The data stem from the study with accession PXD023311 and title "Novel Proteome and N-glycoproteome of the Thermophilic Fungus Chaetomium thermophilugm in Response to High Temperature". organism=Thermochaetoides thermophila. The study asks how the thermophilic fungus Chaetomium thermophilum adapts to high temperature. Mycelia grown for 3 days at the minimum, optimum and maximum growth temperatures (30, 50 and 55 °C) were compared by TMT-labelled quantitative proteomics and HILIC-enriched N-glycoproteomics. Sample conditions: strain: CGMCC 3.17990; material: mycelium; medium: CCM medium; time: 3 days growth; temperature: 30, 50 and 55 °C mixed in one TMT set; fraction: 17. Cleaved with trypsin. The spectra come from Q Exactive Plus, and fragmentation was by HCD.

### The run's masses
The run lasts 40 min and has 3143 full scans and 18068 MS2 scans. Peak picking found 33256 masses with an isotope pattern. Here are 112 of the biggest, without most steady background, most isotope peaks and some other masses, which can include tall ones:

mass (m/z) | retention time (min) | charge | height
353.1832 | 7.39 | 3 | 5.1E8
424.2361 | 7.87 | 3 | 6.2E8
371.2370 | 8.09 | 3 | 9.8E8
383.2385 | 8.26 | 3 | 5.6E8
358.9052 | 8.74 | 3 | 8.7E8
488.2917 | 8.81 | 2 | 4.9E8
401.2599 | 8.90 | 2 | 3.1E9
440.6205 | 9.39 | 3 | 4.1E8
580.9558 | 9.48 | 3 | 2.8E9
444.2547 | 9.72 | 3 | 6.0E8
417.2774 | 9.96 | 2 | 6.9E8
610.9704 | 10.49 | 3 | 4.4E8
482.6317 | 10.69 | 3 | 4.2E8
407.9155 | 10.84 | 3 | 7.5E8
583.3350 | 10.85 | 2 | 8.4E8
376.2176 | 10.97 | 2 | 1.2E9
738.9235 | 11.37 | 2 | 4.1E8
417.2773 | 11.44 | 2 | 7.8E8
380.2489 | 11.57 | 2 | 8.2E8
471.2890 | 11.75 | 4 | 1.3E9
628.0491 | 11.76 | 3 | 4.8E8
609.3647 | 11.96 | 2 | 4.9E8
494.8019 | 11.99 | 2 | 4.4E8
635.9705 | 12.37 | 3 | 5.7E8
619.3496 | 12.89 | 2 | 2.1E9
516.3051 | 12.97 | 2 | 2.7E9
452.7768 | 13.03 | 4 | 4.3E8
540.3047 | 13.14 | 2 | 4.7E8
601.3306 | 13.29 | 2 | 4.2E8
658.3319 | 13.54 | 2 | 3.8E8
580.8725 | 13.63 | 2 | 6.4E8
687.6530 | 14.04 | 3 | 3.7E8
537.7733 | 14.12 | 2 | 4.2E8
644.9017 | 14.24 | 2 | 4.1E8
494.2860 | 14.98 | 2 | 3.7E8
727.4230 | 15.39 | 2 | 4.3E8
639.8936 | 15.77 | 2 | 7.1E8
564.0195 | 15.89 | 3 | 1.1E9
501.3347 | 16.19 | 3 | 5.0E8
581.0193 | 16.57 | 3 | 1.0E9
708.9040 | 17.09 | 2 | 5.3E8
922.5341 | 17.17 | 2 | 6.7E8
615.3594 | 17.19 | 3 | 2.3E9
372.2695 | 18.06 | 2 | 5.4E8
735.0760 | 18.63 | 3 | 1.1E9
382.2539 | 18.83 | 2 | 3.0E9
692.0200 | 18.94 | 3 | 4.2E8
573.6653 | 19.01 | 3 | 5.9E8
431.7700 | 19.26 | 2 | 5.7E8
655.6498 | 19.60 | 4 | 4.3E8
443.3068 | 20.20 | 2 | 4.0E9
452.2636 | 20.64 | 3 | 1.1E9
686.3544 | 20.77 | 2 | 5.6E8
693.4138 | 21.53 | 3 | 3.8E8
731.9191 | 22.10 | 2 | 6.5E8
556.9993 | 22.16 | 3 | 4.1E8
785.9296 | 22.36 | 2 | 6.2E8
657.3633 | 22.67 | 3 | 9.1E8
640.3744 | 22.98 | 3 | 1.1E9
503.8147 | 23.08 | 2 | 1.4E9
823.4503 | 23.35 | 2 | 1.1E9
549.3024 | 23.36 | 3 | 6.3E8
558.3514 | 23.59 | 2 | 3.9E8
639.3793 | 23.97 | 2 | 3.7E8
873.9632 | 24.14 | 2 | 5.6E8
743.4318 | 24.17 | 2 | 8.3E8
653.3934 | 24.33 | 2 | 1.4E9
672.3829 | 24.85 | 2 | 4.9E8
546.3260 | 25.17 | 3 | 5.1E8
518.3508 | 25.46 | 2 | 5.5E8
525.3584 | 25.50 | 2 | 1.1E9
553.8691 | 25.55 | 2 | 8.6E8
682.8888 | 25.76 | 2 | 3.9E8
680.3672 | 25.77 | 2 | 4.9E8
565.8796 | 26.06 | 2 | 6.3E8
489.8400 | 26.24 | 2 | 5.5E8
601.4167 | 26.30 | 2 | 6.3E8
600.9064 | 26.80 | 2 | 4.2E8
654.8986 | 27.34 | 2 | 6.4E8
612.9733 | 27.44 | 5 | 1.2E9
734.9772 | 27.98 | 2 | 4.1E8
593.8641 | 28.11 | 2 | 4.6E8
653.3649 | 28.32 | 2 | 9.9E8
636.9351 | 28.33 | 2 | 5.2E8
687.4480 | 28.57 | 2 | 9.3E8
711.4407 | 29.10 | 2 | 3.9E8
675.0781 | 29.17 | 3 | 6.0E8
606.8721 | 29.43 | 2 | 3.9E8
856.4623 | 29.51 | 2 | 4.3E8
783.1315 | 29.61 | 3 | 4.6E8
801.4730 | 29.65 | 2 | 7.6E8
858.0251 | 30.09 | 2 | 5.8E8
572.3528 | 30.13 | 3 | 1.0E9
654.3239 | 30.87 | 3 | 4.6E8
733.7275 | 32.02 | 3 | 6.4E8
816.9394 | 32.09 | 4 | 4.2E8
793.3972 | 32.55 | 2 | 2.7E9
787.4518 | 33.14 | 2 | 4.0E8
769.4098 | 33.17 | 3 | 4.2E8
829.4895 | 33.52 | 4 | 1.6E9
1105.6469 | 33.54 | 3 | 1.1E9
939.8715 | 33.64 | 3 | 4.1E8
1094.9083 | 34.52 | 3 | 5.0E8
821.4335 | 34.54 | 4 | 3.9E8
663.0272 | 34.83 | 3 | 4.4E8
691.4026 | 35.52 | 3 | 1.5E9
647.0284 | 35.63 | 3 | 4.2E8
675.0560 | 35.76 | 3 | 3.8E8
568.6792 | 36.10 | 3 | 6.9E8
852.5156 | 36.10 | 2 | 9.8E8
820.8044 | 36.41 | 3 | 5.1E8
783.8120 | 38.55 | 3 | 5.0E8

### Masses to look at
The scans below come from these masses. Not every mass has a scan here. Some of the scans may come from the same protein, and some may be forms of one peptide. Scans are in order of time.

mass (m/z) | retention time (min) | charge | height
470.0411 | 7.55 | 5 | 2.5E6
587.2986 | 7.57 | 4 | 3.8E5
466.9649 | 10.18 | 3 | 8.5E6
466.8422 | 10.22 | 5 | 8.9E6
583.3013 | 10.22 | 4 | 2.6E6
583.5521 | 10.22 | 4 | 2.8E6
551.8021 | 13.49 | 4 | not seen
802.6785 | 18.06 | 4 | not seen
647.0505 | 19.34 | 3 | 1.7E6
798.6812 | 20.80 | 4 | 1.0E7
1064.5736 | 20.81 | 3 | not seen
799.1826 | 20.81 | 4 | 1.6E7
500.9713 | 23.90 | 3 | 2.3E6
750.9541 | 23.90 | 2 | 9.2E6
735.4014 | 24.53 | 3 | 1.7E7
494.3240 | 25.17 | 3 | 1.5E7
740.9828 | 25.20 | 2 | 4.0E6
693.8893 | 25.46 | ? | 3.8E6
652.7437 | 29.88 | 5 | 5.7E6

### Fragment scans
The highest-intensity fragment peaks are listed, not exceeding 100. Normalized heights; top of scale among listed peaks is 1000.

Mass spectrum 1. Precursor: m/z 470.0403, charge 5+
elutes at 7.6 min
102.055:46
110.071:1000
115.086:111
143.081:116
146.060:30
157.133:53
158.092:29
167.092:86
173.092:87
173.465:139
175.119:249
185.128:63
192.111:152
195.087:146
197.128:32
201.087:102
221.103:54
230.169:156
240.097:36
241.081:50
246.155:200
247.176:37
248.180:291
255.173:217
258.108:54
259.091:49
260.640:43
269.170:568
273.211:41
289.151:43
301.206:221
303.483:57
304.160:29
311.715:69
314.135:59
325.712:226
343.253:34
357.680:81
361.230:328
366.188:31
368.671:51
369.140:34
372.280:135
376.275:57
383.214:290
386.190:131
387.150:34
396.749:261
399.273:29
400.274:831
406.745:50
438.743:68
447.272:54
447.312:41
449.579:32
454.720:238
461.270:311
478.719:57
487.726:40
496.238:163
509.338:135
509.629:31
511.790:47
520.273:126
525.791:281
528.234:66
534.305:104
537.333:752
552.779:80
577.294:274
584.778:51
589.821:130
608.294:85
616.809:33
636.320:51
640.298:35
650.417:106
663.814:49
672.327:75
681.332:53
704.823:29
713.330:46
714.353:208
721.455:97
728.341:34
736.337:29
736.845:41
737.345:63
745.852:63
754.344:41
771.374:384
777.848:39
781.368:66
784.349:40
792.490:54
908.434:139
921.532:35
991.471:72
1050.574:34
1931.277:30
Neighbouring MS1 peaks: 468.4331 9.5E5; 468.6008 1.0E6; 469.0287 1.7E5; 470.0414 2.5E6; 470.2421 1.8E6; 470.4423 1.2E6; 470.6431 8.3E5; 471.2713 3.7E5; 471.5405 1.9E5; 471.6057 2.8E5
Peptide call: (+229.16)-AVHLAAEEQLM(+15.99)HGHGHHAR
Certainty: near certain
Source protein: EDC4-like protein pdc1 beta-propeller domain-containing protein (CTHT_0007720, G0RYS4, Chaetomium thermophilum)
Marked peaks: 102.055 -> Imm-E, 110.071 -> Imm-H, 115.086 -> internal-AA-28, 143.081 -> internal-AA, 157.133 -> internal-LA-28, 158.092 -> y1-17, 167.092 -> internal-HG-28, 173.092 -> internal-AE-28, 175.119 -> y1, 185.128 -> internal-LA, 192.111 -> y3^2, 195.087 -> internal-HG, 201.087 -> internal-AE, 230.169 -> whole tag, 240.097 -> internal-EQ-18, 241.081 -> internal-EE-18, 246.155 -> y2, 258.108 -> internal-EQ, 259.091 -> internal-EE, 260.640 -> y4^2, 269.170 -> b3^2, 273.211 -> a1, 289.151 -> y5^2, 301.206 -> b1, 303.483 -> y8^3, 325.712 -> b4^2, 357.680 -> y6^2, 361.230 -> b5^2, 366.188 -> y3-17, 369.140 -> internal-EEQ-18, 372.280 -> a2, 383.214 -> y3, 386.190 -> y7^2, 387.150 -> internal-EEQ, 396.749 -> b6^2, 400.274 -> b2, 454.720 -> y8^2, 461.270 -> b7^2, 496.238 -> y9-64^2, 509.338 -> a3, 520.273 -> y4, 525.791 -> b8^2, 528.234 -> y9^2, 537.333 -> b3, 552.779 -> y10-64^2, 577.294 -> y5, 584.778 -> y10^2, 589.821 -> b9^2, 640.298 -> y11-17^2, 650.417 -> b4, 681.332 -> y12-64^2, 704.823 -> y12-17^2, 713.330 -> y12^2, 714.353 -> y6, 721.455 -> b5, 745.852 -> y13-64^2, 754.344 -> y7-17, 771.374 -> y7, 777.848 -> y13^2, 792.490 -> b6, 908.434 -> y8, 921.532 -> b7, 991.471 -> y9-64, 1050.574 -> b8

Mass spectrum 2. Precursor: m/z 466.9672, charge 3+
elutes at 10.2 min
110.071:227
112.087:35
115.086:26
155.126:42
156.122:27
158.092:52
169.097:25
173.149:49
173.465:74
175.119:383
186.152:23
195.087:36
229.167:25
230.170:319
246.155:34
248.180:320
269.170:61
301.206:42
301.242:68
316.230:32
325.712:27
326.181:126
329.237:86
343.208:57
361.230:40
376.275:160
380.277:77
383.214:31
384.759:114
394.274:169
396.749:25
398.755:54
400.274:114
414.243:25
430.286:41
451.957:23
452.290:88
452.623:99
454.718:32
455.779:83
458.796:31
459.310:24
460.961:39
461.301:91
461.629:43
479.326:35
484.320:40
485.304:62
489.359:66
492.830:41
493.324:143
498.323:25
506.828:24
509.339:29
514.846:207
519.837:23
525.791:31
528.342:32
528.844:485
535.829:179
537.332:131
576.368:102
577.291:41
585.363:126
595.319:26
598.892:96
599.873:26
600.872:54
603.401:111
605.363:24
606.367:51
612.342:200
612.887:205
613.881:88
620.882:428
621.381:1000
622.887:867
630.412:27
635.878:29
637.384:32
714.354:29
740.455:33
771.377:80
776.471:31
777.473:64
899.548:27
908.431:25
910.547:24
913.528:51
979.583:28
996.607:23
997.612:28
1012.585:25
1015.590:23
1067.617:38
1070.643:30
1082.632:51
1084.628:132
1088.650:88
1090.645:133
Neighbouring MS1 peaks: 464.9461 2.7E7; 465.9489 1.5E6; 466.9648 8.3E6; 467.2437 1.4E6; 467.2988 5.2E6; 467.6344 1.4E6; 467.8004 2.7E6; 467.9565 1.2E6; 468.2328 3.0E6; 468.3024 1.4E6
Peptide call: (+229.16)-VTK(+229.16)PTAPAR
Certainty: near certain
Source protein: Uncharacterized protein (CTHT_0022800, G0S4H1, Chaetomium thermophilum)
Marked peaks: 112.087 -> Imm-R-17, 158.092 -> y1-17, 175.119 -> y1, 230.170 -> whole tag, 246.155 -> y2, 301.242 -> a1, 326.181 -> y3-17, 329.237 -> b1, 343.208 -> y3, 394.274 -> b3^2, 414.243 -> y4, 430.286 -> b2, 460.961 -> prec-18^3, 484.320 -> b5-18^2, 485.304 -> y7^2, 493.324 -> b5^2, 519.837 -> b6-18^2, 528.844 -> b6^2, 535.829 -> y8^2, 595.319 -> y6-17, 612.342 -> y6, 612.887 -> b8^2, 1070.643 -> y8

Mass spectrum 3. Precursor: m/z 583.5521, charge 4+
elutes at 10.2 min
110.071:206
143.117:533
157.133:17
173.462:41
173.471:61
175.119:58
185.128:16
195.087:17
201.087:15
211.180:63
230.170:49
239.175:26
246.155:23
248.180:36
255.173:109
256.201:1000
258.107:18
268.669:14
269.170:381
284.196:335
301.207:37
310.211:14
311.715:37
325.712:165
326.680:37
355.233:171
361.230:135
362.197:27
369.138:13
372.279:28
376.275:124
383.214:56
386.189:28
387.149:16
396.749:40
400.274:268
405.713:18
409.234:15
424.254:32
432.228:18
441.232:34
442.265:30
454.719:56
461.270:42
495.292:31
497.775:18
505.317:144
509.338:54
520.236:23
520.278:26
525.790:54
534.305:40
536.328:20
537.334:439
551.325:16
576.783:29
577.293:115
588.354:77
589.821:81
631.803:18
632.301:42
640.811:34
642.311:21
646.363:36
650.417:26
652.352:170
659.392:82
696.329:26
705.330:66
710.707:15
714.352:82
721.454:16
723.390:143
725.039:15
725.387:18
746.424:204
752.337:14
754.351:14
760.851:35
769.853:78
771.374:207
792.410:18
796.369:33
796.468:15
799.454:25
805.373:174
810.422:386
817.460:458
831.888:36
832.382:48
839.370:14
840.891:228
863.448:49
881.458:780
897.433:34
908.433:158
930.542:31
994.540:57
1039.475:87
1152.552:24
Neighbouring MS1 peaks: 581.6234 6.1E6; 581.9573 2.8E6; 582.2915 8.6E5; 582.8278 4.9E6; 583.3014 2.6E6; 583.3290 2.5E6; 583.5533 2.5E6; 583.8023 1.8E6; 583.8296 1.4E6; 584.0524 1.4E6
Peptide call: (+229.16)-AVHLAAEEQLMHGHGHHAR selected as M+1
Certainty: near certain
Source protein: EDC4-like protein pdc1 beta-propeller domain-containing protein (CTHT_0007720, G0RYS4, Chaetomium thermophilum)
Marked peaks: 110.071 -> Imm-H, 175.119 -> y1, 230.170 -> whole tag, 246.155 -> y2, 269.170 -> b3^2, 301.207 -> b1, 325.712 -> b4^2, 361.230 -> b5^2, 369.138 -> internal-EEQ-18, 372.279 -> a2, 383.214 -> y3, 386.189 -> y7^2, 387.149 -> internal-EEQ, 396.749 -> b6^2, 400.274 -> b2, 454.719 -> y8^2, 461.270 -> b7^2, 509.338 -> a3, 520.236 -> y9^2, 520.278 -> y4, 525.790 -> b8^2, 537.334 -> b3, 576.783 -> y10^2, 577.293 -> y5, 589.821 -> b9^2, 632.301 -> y11-17^2, 640.811 -> y11^2, 646.363 -> b10^2, 650.417 -> b4, 696.329 -> y12-18^2, 705.330 -> y12^2, 714.352 -> y6, 721.454 -> b5, 754.351 -> y7-17, 760.851 -> y13-18^2, 769.853 -> y13^2, 771.374 -> y7, 796.369 -> y14-18^2, 805.373 -> y14^2, 831.888 -> y15-18^2, 832.382 -> y15-17^2, 840.891 -> y15^2, 897.433 -> y16^2, 908.433 -> y8, 1039.475 -> y9, 1152.552 -> y10

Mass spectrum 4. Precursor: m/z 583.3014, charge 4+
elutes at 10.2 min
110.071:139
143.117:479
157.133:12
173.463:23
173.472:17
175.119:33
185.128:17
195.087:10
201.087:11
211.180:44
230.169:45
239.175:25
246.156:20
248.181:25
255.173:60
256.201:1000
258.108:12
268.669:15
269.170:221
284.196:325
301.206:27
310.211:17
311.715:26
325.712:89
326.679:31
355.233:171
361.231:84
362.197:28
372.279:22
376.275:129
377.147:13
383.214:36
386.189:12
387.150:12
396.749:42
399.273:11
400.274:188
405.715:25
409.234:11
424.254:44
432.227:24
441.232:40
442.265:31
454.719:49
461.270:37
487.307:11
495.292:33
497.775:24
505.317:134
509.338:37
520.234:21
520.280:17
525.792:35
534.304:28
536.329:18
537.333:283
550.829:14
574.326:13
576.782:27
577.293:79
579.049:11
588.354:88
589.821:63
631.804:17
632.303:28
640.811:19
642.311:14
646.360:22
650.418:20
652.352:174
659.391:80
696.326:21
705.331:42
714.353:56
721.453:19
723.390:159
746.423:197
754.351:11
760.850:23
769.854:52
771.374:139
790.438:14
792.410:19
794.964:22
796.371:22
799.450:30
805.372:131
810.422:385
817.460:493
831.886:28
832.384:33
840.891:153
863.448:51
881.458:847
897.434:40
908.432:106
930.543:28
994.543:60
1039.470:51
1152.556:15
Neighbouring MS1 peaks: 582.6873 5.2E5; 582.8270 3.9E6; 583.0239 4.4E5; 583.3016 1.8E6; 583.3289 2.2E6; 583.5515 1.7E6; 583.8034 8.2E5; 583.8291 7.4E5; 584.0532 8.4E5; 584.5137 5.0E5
Compared with scan 1, this peptide measures about 15.99 Da lighter. The peaks in common include that scan's y2, y3, y5, y6, y7, y7^2, y8 and y8^2. Moved by the same mass, divided by the ion's charge: scan 1's y10^2 to 576.782, y12^2 to 705.331, y13^2 to 769.854.
Peptide call: (+229.16)-AVHLAAEEQLMHGHGHHAR
Certainty: near certain
Source protein: EDC4-like protein pdc1 beta-propeller domain-containing protein (CTHT_0007720, G0RYS4, Chaetomium thermophilum)
Marked peaks: 110.071 -> Imm-H, 175.119 -> y1, 230.169 -> whole tag, 246.156 -> y2, 269.170 -> b3^2, 301.206 -> b1, 325.712 -> b4^2, 361.231 -> b5^2, 372.279 -> a2, 383.214 -> y3, 386.189 -> y7^2, 387.150 -> internal-EEQ, 396.749 -> b6^2, 400.274 -> b2, 454.719 -> y8^2, 461.270 -> b7^2, 509.338 -> a3, 525.792 -> b8^2, 537.333 -> b3, 576.782 -> y10^2, 577.293 -> y5, 579.049 -> prec-17^4, 589.821 -> b9^2, 632.303 -> y11-17^2, 640.811 -> y11^2, 646.360 -> b10^2, 650.418 -> b4, 696.326 -> y12-18^2, 705.331 -> y12^2, 714.353 -> y6, 721.453 -> b5, 754.351 -> y7-17, 760.850 -> y13-18^2, 769.854 -> y13^2, 771.374 -> y7, 796.371 -> y14-18^2, 805.372 -> y14^2, 831.886 -> y15-18^2, 832.384 -> y15-17^2, 840.891 -> y15^2, 897.434 -> y16^2, 908.432 -> y8, 1039.470 -> y9, 1152.556 -> y10

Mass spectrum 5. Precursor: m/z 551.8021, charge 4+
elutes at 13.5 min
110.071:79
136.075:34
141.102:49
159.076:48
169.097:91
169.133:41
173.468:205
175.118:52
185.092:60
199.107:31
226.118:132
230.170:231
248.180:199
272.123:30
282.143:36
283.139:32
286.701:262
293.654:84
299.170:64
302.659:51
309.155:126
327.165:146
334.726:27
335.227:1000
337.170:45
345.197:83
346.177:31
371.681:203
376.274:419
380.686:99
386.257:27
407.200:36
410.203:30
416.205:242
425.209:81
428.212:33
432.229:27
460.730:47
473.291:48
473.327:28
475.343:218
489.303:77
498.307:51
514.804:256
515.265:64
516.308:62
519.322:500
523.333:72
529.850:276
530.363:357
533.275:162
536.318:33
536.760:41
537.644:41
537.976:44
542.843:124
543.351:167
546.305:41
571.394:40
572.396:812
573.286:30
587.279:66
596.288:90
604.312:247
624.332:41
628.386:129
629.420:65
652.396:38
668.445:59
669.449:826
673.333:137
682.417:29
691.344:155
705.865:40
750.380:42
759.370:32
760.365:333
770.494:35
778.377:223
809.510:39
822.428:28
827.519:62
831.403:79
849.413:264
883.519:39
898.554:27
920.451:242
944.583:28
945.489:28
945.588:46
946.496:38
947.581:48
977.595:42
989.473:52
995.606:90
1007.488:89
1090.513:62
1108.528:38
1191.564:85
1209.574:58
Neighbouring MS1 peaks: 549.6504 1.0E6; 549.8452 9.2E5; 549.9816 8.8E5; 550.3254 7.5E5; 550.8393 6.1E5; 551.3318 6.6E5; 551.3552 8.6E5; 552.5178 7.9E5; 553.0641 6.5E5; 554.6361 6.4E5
Peptide call: (+229.16)-DSTASSAASTTPAGTPPVK(+229.16)
Certainty: near certain
Source protein: Nucleoporin NUP85 (NUP85, G0SDQ4, Chaetomium thermophilum)
Marked peaks: 141.102 -> internal-PA-28, 159.076 -> internal-AS, 169.097 -> internal-PA, 199.107 -> internal-TP, 226.118 -> internal-PAG, 230.170 -> whole tag, 286.701 -> y3^2, 327.165 -> internal-TPAG, 335.227 -> y4^2, 345.197 -> b1, 376.274 -> y1, 432.229 -> b2, 475.343 -> y2, 489.303 -> y8-18^2, 498.307 -> y8^2, 515.265 -> b3-18, 533.275 -> b3, 572.396 -> y3, 604.312 -> b4, 669.449 -> y4, 673.333 -> b5-18, 691.344 -> b5, 750.380 -> a6, 760.365 -> b6-18, 770.494 -> y5, 778.377 -> b6, 809.510 -> y6-18, 827.519 -> y6, 831.403 -> b7-18, 849.413 -> b7, 898.554 -> y7, 920.451 -> b8, 977.595 -> y8-18, 989.473 -> b9-18, 995.606 -> y8, 1007.488 -> b9, 1090.513 -> b10-18, 1108.528 -> b10, 1191.564 -> b11-18, 1209.574 -> b11

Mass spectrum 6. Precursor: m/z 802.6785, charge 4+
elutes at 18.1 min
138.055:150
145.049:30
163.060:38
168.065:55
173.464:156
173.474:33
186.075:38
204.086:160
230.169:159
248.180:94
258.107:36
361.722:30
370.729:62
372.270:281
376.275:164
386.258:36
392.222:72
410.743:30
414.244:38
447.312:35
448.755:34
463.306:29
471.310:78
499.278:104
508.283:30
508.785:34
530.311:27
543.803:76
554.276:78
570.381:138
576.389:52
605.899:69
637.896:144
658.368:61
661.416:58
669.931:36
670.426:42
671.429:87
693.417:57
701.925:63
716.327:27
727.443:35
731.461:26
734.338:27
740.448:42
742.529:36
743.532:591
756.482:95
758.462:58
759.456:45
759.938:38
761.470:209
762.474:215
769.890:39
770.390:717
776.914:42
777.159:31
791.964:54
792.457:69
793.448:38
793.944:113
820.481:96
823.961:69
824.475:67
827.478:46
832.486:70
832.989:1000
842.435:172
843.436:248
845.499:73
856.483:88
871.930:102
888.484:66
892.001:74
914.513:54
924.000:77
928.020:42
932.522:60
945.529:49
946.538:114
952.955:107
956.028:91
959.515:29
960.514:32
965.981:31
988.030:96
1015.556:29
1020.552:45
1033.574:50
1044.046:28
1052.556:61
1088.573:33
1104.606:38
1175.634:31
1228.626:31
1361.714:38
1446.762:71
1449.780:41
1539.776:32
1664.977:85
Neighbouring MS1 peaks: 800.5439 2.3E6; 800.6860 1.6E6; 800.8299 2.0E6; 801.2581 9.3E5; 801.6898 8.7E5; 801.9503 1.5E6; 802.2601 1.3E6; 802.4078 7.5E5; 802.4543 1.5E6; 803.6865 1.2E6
Peptide call: (+229.16)-AGLVTSSSTAEGAAEEDQPK(+229.16)PM(+15.99)SLK(+229.16)
Certainty: near certain
Source protein: Putative myosin I binding protein (CTHT_0037770, G0S869, Chaetomium thermophilum)
Marked peaks: 230.169 -> whole tag, 258.107 -> internal-AEG, 376.275 -> y1, 410.743 -> y5^2, 471.310 -> b3, 570.381 -> b4, 576.389 -> y3, 605.899 -> y7-64^2, 637.896 -> y7^2, 669.931 -> y8-64^2, 671.429 -> b5, 693.417 -> y8-17^2, 701.925 -> y8^2, 740.448 -> b6-18, 756.482 -> y5-64, 758.462 -> b6, 791.964 -> y10-64^2, 820.481 -> y5, 823.961 -> y10^2, 827.478 -> b7-18, 845.499 -> b7, 856.483 -> y11-64^2, 888.484 -> y11^2, 892.001 -> y12-64^2, 914.513 -> b8-18, 924.000 -> y12^2, 932.522 -> b8, 956.028 -> y14-64^2, 959.515 -> y13^2, 988.030 -> y14^2, 1015.556 -> b9-18, 1020.552 -> y15-64^2, 1033.574 -> b9, 1044.046 -> y15-17^2, 1052.556 -> y15^2, 1104.606 -> b10, 1361.714 -> b13

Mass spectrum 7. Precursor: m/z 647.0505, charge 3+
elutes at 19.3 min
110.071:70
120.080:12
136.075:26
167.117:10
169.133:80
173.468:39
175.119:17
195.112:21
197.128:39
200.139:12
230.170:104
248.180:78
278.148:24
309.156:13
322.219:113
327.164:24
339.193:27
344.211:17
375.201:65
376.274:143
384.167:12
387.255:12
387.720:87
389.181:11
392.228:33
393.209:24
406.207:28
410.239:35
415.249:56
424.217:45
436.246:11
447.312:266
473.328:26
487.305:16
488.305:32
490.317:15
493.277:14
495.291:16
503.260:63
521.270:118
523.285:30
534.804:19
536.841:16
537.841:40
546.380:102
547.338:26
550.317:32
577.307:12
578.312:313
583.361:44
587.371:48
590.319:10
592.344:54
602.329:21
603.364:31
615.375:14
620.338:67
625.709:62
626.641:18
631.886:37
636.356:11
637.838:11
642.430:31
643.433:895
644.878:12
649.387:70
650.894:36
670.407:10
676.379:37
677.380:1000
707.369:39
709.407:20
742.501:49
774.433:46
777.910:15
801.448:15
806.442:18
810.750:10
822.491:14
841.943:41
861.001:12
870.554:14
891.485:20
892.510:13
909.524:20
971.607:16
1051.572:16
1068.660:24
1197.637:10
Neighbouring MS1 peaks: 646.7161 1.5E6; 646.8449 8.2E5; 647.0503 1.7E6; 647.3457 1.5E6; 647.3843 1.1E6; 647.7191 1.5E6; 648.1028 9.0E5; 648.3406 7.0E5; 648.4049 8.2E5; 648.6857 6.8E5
Peptide call: (+229.16)-NAYVPPPTQVPVAK(+229.16)
Certainty: near certain
Source protein: Putative myosin I binding protein (CTHT_0037770, G0S869, Chaetomium thermophilum)
Marked peaks: 136.075 -> Imm-Y, 167.117 -> internal-PP-28, 169.133 -> internal-VP-28, 195.112 -> internal-PP, 197.128 -> internal-VP, 230.170 -> whole tag, 309.156 -> internal-PTQ-18, 322.219 -> y4^2, 327.164 -> internal-PTQ, 344.211 -> b1, 376.274 -> y1, 387.255 -> a2, 393.209 -> internal-PPPT, 415.249 -> b2, 424.217 -> internal-PPTQ, 447.312 -> y2, 521.270 -> internal-PPPTQ, 523.285 -> internal-PPTQV, 546.380 -> y3, 550.317 -> a3, 578.312 -> b3, 583.361 -> y9^2, 620.338 -> internal-PPPTQV, 631.886 -> y10^2, 643.433 -> y4, 649.387 -> a4, 677.380 -> b4, 742.501 -> y5, 774.433 -> b5, 870.554 -> y6, 971.607 -> y7, 1051.572 -> b8-18, 1068.660 -> y8, 1197.637 -> b9

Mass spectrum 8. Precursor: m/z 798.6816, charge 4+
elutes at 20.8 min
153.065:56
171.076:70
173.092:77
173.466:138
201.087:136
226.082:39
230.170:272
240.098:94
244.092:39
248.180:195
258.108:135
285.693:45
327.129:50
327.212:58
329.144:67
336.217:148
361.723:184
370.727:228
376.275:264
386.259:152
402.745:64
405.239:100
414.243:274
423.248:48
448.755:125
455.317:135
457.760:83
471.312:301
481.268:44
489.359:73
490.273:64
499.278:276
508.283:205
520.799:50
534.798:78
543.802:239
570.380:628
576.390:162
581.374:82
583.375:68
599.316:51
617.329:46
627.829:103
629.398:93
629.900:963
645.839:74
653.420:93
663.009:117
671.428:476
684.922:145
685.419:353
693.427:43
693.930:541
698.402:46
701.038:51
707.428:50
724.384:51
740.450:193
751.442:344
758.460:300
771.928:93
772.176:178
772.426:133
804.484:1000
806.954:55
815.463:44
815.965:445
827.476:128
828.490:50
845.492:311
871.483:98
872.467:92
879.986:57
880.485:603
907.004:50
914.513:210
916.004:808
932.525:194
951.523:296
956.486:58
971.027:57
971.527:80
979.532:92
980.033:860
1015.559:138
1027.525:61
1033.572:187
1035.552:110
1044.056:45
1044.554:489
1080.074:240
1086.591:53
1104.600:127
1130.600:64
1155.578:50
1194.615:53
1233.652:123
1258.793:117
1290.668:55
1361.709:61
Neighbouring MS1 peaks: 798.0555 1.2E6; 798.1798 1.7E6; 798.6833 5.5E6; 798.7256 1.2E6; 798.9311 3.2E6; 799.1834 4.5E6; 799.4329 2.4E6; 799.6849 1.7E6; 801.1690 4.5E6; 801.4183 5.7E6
Against scan 6, the neutral mass is about 15.99 Da lighter. Shared peaks include that scan's b6, b7, b8, b9, b10, b13, y1 and y3. Moved by the same mass, divided by the ion's charge: scan 6's y5 to 804.484, y5^2 to 402.745, y7^2 to 629.900, y8^2 to 693.930, y10^2 to 815.965.
Peptide call: (+229.16)-AGLVTSSSTAEGAAEEDQPK(+229.16)PMSLK(+229.16)
Certainty: near certain
Source protein: Putative myosin I binding protein (CTHT_0037770, G0S869, Chaetomium thermophilum)
Marked peaks: 173.092 -> internal-TA, 201.087 -> internal-AE, 230.170 -> whole tag, 240.098 -> internal-AEG-18, 244.092 -> internal-DQ, 258.108 -> internal-AEG, 329.144 -> internal-AEGA, 376.275 -> y1, 402.745 -> y5^2, 455.317 -> internal-PK(+229.16), 471.312 -> b3, 489.359 -> y2, 570.380 -> b4, 576.390 -> y3, 581.374 -> y6^2, 583.375 -> internal-QPK(+229.16), 629.900 -> y7^2, 653.420 -> b5-18, 671.428 -> b5, 684.922 -> y8-18^2, 685.419 -> y8-17^2, 693.930 -> y8^2, 698.402 -> internal-DQPK(+229.16), 707.428 -> y4, 740.450 -> b6-18, 751.442 -> y9^2, 758.460 -> b6, 804.484 -> y5, 806.954 -> y10-18^2, 815.965 -> y10^2, 827.476 -> b7-18, 845.492 -> b7, 871.483 -> y11-18^2, 880.485 -> y11^2, 907.004 -> y12-18^2, 914.513 -> b8-18, 916.004 -> y12^2, 932.525 -> b8, 951.523 -> y13^2, 971.027 -> y14-18^2, 971.527 -> y14-17^2, 980.033 -> y14^2, 1015.559 -> b9-18, 1033.572 -> b9, 1035.552 -> y15-18^2, 1044.554 -> y15^2, 1080.074 -> y16^2, 1086.591 -> b10-18, 1104.600 -> b10, 1130.600 -> y17^2, 1194.615 -> b20^2, 1233.652 -> b11, 1258.793 -> y7, 1290.668 -> b12, 1361.709 -> b13

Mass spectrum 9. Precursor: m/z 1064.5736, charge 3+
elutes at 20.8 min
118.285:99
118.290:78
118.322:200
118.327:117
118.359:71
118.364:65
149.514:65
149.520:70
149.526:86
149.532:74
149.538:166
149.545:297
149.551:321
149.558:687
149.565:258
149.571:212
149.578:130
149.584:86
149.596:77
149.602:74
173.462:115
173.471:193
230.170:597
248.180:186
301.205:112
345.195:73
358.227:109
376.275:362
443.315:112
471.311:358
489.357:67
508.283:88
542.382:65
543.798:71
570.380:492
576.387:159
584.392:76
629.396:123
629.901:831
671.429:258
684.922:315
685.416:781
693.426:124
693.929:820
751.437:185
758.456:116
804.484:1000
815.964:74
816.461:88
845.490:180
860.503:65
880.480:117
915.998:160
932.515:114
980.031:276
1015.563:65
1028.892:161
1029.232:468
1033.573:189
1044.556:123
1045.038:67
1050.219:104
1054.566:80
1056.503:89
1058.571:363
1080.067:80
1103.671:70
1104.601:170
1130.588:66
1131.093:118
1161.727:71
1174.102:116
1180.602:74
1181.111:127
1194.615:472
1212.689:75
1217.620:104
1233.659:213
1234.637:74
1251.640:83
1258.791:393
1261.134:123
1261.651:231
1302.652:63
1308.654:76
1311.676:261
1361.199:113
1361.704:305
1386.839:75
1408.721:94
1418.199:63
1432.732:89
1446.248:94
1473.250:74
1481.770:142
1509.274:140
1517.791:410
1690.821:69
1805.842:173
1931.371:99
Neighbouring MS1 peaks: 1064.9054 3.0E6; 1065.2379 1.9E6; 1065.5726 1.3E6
Same neutral mass as scan 8, in a different charge state and at about the same time. Recurring here: scan 8's y9^2, y10^2, y11^2, y12^2, y14^2, y15^2, y16^2 and y17^2.
Peptide call: (+229.16)-AGLVTSSSTAEGAAEEDQPK(+229.16)PMSLK(+229.16)
Certainty: near certain
Source protein: Putative myosin I binding protein (CTHT_0037770, G0S869, Chaetomium thermophilum)
Marked peaks: 230.170 -> whole tag, 301.205 -> b1, 358.227 -> b2, 376.275 -> y1, 443.315 -> a3, 471.311 -> b3, 489.357 -> y2, 542.382 -> a4, 570.380 -> b4, 576.387 -> y3, 629.901 -> y7^2, 671.429 -> b5, 684.922 -> y8-18^2, 685.416 -> y8-17^2, 693.929 -> y8^2, 751.437 -> y9^2, 758.456 -> b6, 804.484 -> y5, 815.964 -> y10^2, 816.461 -> y10^2 M+1, 845.490 -> b7, 880.480 -> y11^2, 915.998 -> y12^2, 932.515 -> b8, 980.031 -> y14^2, 1015.563 -> b9-18, 1033.573 -> b9, 1044.556 -> y15^2, 1058.571 -> prec-18^3, 1080.067 -> y16^2, 1104.601 -> b10, 1130.588 -> y17^2, 1131.093 -> y17^2 M+1, 1161.727 -> y6, 1174.102 -> y18^2, 1194.615 -> b20^2, 1217.620 -> y19^2, 1233.659 -> b11, 1234.637 -> b21-17^2, 1258.791 -> y7, 1261.134 -> y20^2, 1302.652 -> y21-18^2, 1308.654 -> b22^2, 1311.676 -> y21^2, 1361.199 -> y22^2, 1361.704 -> b13, 1386.839 -> y8, 1408.721 -> b24^2, 1432.732 -> b14, 1446.248 -> y24^2, 1690.821 -> b16, 1805.842 -> b17

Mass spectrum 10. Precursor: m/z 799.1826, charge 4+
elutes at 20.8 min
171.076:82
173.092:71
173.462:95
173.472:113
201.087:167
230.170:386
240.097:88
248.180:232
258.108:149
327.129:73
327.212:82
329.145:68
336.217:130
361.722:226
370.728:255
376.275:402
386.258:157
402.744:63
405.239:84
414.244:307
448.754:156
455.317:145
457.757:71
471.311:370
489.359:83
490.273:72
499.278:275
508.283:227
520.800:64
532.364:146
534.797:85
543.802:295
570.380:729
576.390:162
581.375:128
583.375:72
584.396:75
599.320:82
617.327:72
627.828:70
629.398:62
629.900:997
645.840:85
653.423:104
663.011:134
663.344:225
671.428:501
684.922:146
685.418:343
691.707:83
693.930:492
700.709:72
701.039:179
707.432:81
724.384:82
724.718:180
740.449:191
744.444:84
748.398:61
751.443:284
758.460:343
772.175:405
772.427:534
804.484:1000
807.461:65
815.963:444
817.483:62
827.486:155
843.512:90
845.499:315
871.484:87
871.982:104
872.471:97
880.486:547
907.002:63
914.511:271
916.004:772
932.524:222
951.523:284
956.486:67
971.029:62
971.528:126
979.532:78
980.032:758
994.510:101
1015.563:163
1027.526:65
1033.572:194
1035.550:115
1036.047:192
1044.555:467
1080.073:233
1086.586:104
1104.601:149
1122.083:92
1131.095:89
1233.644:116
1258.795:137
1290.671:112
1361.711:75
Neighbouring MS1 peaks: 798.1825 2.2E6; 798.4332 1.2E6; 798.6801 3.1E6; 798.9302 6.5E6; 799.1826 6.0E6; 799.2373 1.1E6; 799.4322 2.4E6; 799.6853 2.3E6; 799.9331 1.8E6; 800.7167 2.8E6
Peptide call: (+229.16)-AGLVTSSSTAEGAAEEDQPK(+229.16)PMSLK(+229.16) selected as M+2
Certainty: near certain
Source protein: Putative myosin I binding protein (CTHT_0037770, G0S869, Chaetomium thermophilum)
Marked peaks: 173.092 -> internal-TA, 201.087 -> internal-AE, 230.170 -> whole tag, 240.097 -> internal-AEG-18, 258.108 -> internal-AEG, 329.145 -> internal-AEGA, 376.275 -> y1, 402.744 -> y5^2, 455.317 -> internal-PK(+229.16), 471.311 -> b3, 489.359 -> y2, 570.380 -> b4, 576.390 -> y3, 581.375 -> y6^2, 583.375 -> internal-QPK(+229.16), 629.900 -> y7^2, 653.423 -> b5-18, 671.428 -> b5, 684.922 -> y8-18^2, 685.418 -> y8-17^2, 693.930 -> y8^2, 707.432 -> y4, 740.449 -> b6-18, 751.443 -> y9^2, 758.460 -> b6, 804.484 -> y5, 815.963 -> y10^2, 827.486 -> b7-18, 845.499 -> b7, 871.484 -> y11-18^2, 871.982 -> y11-18^2 M+1, 880.486 -> y11^2, 907.002 -> y12-18^2, 914.511 -> b8-18, 916.004 -> y12^2, 932.524 -> b8, 951.523 -> y13^2, 971.029 -> y14-18^2, 971.528 -> y14-17^2, 980.032 -> y14^2, 1015.563 -> b9-18, 1033.572 -> b9, 1035.550 -> y15-18^2, 1036.047 -> y15-17^2, 1044.555 -> y15^2, 1080.073 -> y16^2, 1104.601 -> b10, 1122.083 -> y17-17^2, 1233.644 -> b11, 1258.795 -> y7, 1290.671 -> b12, 1361.711 -> b13

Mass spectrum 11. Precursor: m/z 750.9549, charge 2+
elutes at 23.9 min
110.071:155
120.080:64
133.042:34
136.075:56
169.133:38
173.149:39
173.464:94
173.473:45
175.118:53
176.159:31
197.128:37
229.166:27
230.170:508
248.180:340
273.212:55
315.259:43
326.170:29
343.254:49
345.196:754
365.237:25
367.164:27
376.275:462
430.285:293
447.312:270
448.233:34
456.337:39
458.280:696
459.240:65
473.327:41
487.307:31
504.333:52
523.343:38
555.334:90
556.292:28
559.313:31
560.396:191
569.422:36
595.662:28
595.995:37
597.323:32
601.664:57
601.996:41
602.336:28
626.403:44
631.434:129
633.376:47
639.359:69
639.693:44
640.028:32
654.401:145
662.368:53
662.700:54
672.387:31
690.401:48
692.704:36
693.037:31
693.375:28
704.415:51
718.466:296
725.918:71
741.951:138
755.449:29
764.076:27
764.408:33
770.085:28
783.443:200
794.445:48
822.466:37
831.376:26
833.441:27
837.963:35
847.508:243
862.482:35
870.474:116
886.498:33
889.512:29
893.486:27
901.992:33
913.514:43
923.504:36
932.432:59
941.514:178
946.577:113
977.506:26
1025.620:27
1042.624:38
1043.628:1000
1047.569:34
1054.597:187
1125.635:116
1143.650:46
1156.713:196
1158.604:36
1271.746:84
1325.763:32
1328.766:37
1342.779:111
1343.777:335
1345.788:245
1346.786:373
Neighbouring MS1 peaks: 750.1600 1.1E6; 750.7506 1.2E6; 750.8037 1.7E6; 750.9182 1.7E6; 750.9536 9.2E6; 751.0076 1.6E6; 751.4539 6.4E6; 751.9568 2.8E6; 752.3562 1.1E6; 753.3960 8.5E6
Peptide call: (+229.16)-DLPVESALAK(+229.16)
Certainty: near certain
Source protein: Uncharacterized protein (CTHT_0022800, G0S4H1, Chaetomium thermophilum)
Marked peaks: 169.133 -> internal-PV-28, 197.128 -> internal-PV, 230.170 -> whole tag, 326.170 -> internal-PVE, 345.196 -> b1, 376.275 -> y1, 430.285 -> a2, 447.312 -> y2, 458.280 -> b2, 555.334 -> b3, 560.396 -> y3, 597.323 -> internal-PVESAL, 626.403 -> a4, 631.434 -> y4, 654.401 -> b4, 718.466 -> y5, 741.951 -> prec-18^2, 755.449 -> a5, 783.443 -> b5, 847.508 -> y6, 870.474 -> b6, 913.514 -> a7, 923.504 -> b7-18, 941.514 -> b7, 946.577 -> y7, 1025.620 -> y8-18, 1043.628 -> y8, 1054.597 -> b8, 1125.635 -> b9, 1156.713 -> y9

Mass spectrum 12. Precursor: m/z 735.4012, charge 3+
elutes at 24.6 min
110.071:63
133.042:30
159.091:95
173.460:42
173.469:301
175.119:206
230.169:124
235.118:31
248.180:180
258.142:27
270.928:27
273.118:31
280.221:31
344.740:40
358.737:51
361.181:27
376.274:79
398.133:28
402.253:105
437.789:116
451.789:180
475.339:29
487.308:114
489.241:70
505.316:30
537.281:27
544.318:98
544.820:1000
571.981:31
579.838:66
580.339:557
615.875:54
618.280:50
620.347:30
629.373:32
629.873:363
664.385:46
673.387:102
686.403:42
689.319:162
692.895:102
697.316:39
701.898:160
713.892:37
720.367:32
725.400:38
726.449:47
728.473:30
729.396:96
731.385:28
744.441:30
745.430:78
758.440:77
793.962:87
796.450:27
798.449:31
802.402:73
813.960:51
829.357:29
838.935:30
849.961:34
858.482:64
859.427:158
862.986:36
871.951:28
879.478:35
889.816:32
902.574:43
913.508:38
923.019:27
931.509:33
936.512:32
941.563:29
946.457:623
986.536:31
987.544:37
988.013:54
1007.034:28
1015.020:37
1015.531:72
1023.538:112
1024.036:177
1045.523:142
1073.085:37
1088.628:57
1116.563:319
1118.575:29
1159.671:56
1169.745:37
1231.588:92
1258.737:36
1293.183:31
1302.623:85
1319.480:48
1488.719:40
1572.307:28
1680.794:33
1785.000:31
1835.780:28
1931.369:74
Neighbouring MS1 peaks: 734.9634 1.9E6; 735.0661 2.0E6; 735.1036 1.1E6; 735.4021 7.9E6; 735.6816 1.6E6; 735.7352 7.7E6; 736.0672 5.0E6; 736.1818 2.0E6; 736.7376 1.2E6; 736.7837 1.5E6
Peptide call: (+229.16)-K(+229.16)ESVADAVSGLAEQADR
Certainty: near certain
Source protein: EDC4-like protein pdc1 beta-propeller domain-containing protein (CTHT_0007720, G0RYS4, Chaetomium thermophilum)
Marked peaks: 175.119 -> y1, 230.169 -> whole tag, 258.142 -> internal-SVA, 273.118 -> y2-17, 358.737 -> b2^2, 361.181 -> y3, 402.253 -> b3^2, 451.789 -> b4^2, 487.308 -> b5^2, 489.241 -> y4, 544.820 -> b6^2, 580.339 -> b7^2, 618.280 -> y5, 629.873 -> b8^2, 664.385 -> b9-18^2, 673.387 -> b9^2, 689.319 -> y6, 692.895 -> b10-18^2, 701.898 -> b10^2, 729.396 -> prec-18^3, 758.440 -> b11^2, 793.962 -> b12^2, 802.402 -> y7, 849.961 -> b13-17^2, 858.482 -> b13^2, 859.427 -> y8, 902.574 -> b4, 913.508 -> b14-18^2, 946.457 -> y9, 1007.034 -> b16-17^2, 1015.531 -> b16^2, 1045.523 -> y10, 1088.628 -> b6, 1116.563 -> y11, 1159.671 -> b7, 1231.588 -> y12, 1258.737 -> b8, 1302.623 -> y13, 1488.719 -> y15

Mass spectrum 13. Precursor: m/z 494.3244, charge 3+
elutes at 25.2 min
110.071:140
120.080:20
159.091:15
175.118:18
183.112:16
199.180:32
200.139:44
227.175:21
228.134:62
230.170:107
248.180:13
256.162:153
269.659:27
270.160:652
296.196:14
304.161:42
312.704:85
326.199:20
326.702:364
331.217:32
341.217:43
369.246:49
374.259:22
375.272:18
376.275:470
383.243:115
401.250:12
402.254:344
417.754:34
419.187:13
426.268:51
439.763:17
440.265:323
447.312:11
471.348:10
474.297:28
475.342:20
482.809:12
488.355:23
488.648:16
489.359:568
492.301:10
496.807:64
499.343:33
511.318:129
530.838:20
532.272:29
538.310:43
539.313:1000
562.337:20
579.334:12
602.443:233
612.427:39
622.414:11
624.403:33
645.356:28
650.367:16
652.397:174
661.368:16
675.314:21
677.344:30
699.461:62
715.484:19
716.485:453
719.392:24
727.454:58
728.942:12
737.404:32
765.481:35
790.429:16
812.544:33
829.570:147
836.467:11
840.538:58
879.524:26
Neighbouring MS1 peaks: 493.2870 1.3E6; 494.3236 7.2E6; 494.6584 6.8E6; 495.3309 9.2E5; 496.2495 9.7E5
Peptide call: (+229.16)-TAHLLNLLK(+229.16)
Certainty: near certain
Source protein: EDC4-like protein pdc1 beta-propeller domain-containing protein (CTHT_0007720, G0RYS4, Chaetomium thermophilum)
Marked peaks: 110.071 -> Imm-H, 199.180 -> internal-LL-28, 200.139 -> internal-LN-28, 227.175 -> internal-LL, 228.134 -> internal-LN, 230.170 -> whole tag, 270.160 -> b3^2, 326.702 -> b4^2, 331.217 -> b1, 341.217 -> internal-LLN, 374.259 -> a2, 376.275 -> y1, 383.243 -> b5^2, 402.254 -> b2, 440.265 -> b6^2, 471.348 -> y2-18, 488.648 -> prec-17^3, 489.359 -> y2, 496.807 -> b7^2, 511.318 -> a3, 539.313 -> b3, 602.443 -> y3, 624.403 -> a4, 652.397 -> b4, 699.461 -> y4-17, 716.485 -> y4, 765.481 -> b5, 812.544 -> y5-17, 829.570 -> y5, 879.524 -> b6
Probable second peptide in the scan: (+229.16)-YVSASVILDER (3+, m/z 494.28): 175.118 -> y1, 304.161 -> y2, 419.187 -> y3, 492.301 -> b2, 532.272 -> y4, 579.334 -> b3, 645.356 -> y5, 650.367 -> b4, 737.404 -> b5, 836.467 -> b6

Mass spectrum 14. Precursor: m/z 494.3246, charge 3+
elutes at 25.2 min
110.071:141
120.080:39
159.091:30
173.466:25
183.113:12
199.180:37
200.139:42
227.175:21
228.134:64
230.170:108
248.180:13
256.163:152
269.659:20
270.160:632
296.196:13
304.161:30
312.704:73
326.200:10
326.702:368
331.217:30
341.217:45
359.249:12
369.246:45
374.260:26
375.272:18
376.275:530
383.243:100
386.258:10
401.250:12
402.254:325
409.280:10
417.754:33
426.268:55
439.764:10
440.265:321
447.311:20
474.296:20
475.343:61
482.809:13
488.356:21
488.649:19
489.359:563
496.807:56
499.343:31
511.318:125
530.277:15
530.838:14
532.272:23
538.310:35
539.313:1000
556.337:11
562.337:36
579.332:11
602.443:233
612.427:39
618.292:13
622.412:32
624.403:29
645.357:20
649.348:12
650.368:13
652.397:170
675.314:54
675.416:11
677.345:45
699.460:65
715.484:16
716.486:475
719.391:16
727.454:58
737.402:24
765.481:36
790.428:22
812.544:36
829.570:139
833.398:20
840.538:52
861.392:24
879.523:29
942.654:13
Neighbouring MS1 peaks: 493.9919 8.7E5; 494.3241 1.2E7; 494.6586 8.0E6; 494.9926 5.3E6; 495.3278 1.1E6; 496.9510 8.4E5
The same precursor as scan 13 and at about the same time. Recurring here: that scan's b6, b6^2, b7^2, y1, y2, y3, y4 and y5.
Peptide call: (+229.16)-TAHLLNLLK(+229.16)
Certainty: near certain
Source protein: EDC4-like protein pdc1 beta-propeller domain-containing protein (CTHT_0007720, G0RYS4, Chaetomium thermophilum)
Marked peaks: 110.071 -> Imm-H, 199.180 -> internal-LL-28, 200.139 -> internal-LN-28, 227.175 -> internal-LL, 228.134 -> internal-LN, 230.170 -> whole tag, 270.160 -> b3^2, 326.702 -> b4^2, 331.217 -> b1, 341.217 -> internal-LLN, 359.249 -> y1-17, 374.260 -> a2, 376.275 -> y1, 383.243 -> b5^2, 402.254 -> b2, 440.265 -> b6^2, 488.649 -> prec-17^3, 489.359 -> y2, 496.807 -> b7^2, 511.318 -> a3, 539.313 -> b3, 602.443 -> y3, 624.403 -> a4, 652.397 -> b4, 699.460 -> y4-17, 716.486 -> y4, 765.481 -> b5, 812.544 -> y5-17, 829.570 -> y5, 879.523 -> b6, 942.654 -> y6
Probable second peptide in the scan: (+229.16)-YVSASVILDER (3+, m/z 494.28): 304.161 -> y2, 532.272 -> y4, 579.332 -> b3, 645.357 -> y5, 650.368 -> b4, 737.402 -> b5

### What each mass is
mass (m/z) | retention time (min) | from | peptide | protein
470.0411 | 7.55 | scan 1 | (+229.16)-AVHLAAEEQLM(+15.99)HGHGHHAR | EDC4-like protein pdc1 beta-propeller domain-containing protein (G0RYS4)
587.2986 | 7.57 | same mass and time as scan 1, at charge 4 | (+229.16)-AVHLAAEEQLM(+15.99)HGHGHHAR | EDC4-like protein pdc1 beta-propeller domain-containing protein (G0RYS4)
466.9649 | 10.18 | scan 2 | (+229.16)-VTK(+229.16)PTAPAR | Uncharacterized protein (G0S4H1)
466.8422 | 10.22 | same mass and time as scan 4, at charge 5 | (+229.16)-AVHLAAEEQLMHGHGHHAR | EDC4-like protein pdc1 beta-propeller domain-containing protein (G0RYS4)
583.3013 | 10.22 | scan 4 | (+229.16)-AVHLAAEEQLMHGHGHHAR | EDC4-like protein pdc1 beta-propeller domain-containing protein (G0RYS4)
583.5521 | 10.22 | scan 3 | (+229.16)-AVHLAAEEQLMHGHGHHAR selected as M+1 | EDC4-like protein pdc1 beta-propeller domain-containing protein (G0RYS4)
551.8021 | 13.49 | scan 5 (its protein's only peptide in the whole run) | (+229.16)-DSTASSAASTTPAGTPPVK(+229.16) | NUP85 (rests on one peptide)
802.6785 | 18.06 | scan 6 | (+229.16)-AGLVTSSSTAEGAAEEDQPK(+229.16)PM(+15.99)SLK(+229.16) | Putative myosin I binding protein (G0S869)
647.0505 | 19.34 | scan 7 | (+229.16)-NAYVPPPTQVPVAK(+229.16) | Putative myosin I binding protein (G0S869)
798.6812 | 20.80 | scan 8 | (+229.16)-AGLVTSSSTAEGAAEEDQPK(+229.16)PMSLK(+229.16) | Putative myosin I binding protein (G0S869)
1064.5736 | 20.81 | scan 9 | (+229.16)-AGLVTSSSTAEGAAEEDQPK(+229.16)PMSLK(+229.16) | Putative myosin I binding protein (G0S869)
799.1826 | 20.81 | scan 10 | (+229.16)-AGLVTSSSTAEGAAEEDQPK(+229.16)PMSLK(+229.16) selected as M+2 | Putative myosin I binding protein (G0S869)
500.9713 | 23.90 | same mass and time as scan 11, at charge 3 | (+229.16)-DLPVESALAK(+229.16) | Uncharacterized protein (G0S4H1)
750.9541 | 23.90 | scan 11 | (+229.16)-DLPVESALAK(+229.16) | Uncharacterized protein (G0S4H1)
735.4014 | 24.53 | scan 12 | (+229.16)-K(+229.16)ESVADAVSGLAEQADR | EDC4-like protein pdc1 beta-propeller domain-containing protein (G0RYS4)
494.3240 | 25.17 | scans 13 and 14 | (+229.16)-TAHLLNLLK(+229.16) | EDC4-like protein pdc1 beta-propeller domain-containing protein (G0RYS4)
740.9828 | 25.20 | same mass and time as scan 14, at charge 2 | (+229.16)-TAHLLNLLK(+229.16) | EDC4-like protein pdc1 beta-propeller domain-containing protein (G0RYS4)
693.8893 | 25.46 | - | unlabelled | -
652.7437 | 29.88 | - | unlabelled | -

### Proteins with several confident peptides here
- Scans 1, 3, 4, 12, 13 and 14: 3 peptides of EDC4-like protein pdc1 beta-propeller domain-containing protein (CTHT_0007720, G0RYS4, Chaetomium thermophilum). These scans cover residues 140-148, 419-435 and 1409-1427 of its 1659 residues.
- Scans 2 and 11: 2 peptides of Uncharacterized protein (CTHT_0022800, G0S4H1, Chaetomium thermophilum). These scans cover residues 39-47 and 330-339 of its 592 residues.
- Scans 6, 7, 8, 9 and 10: 2 peptides of Putative myosin I binding protein (CTHT_0037770, G0S869, Chaetomium thermophilum). These scans cover residues 247-260 and 284-308 of its 1215 residues.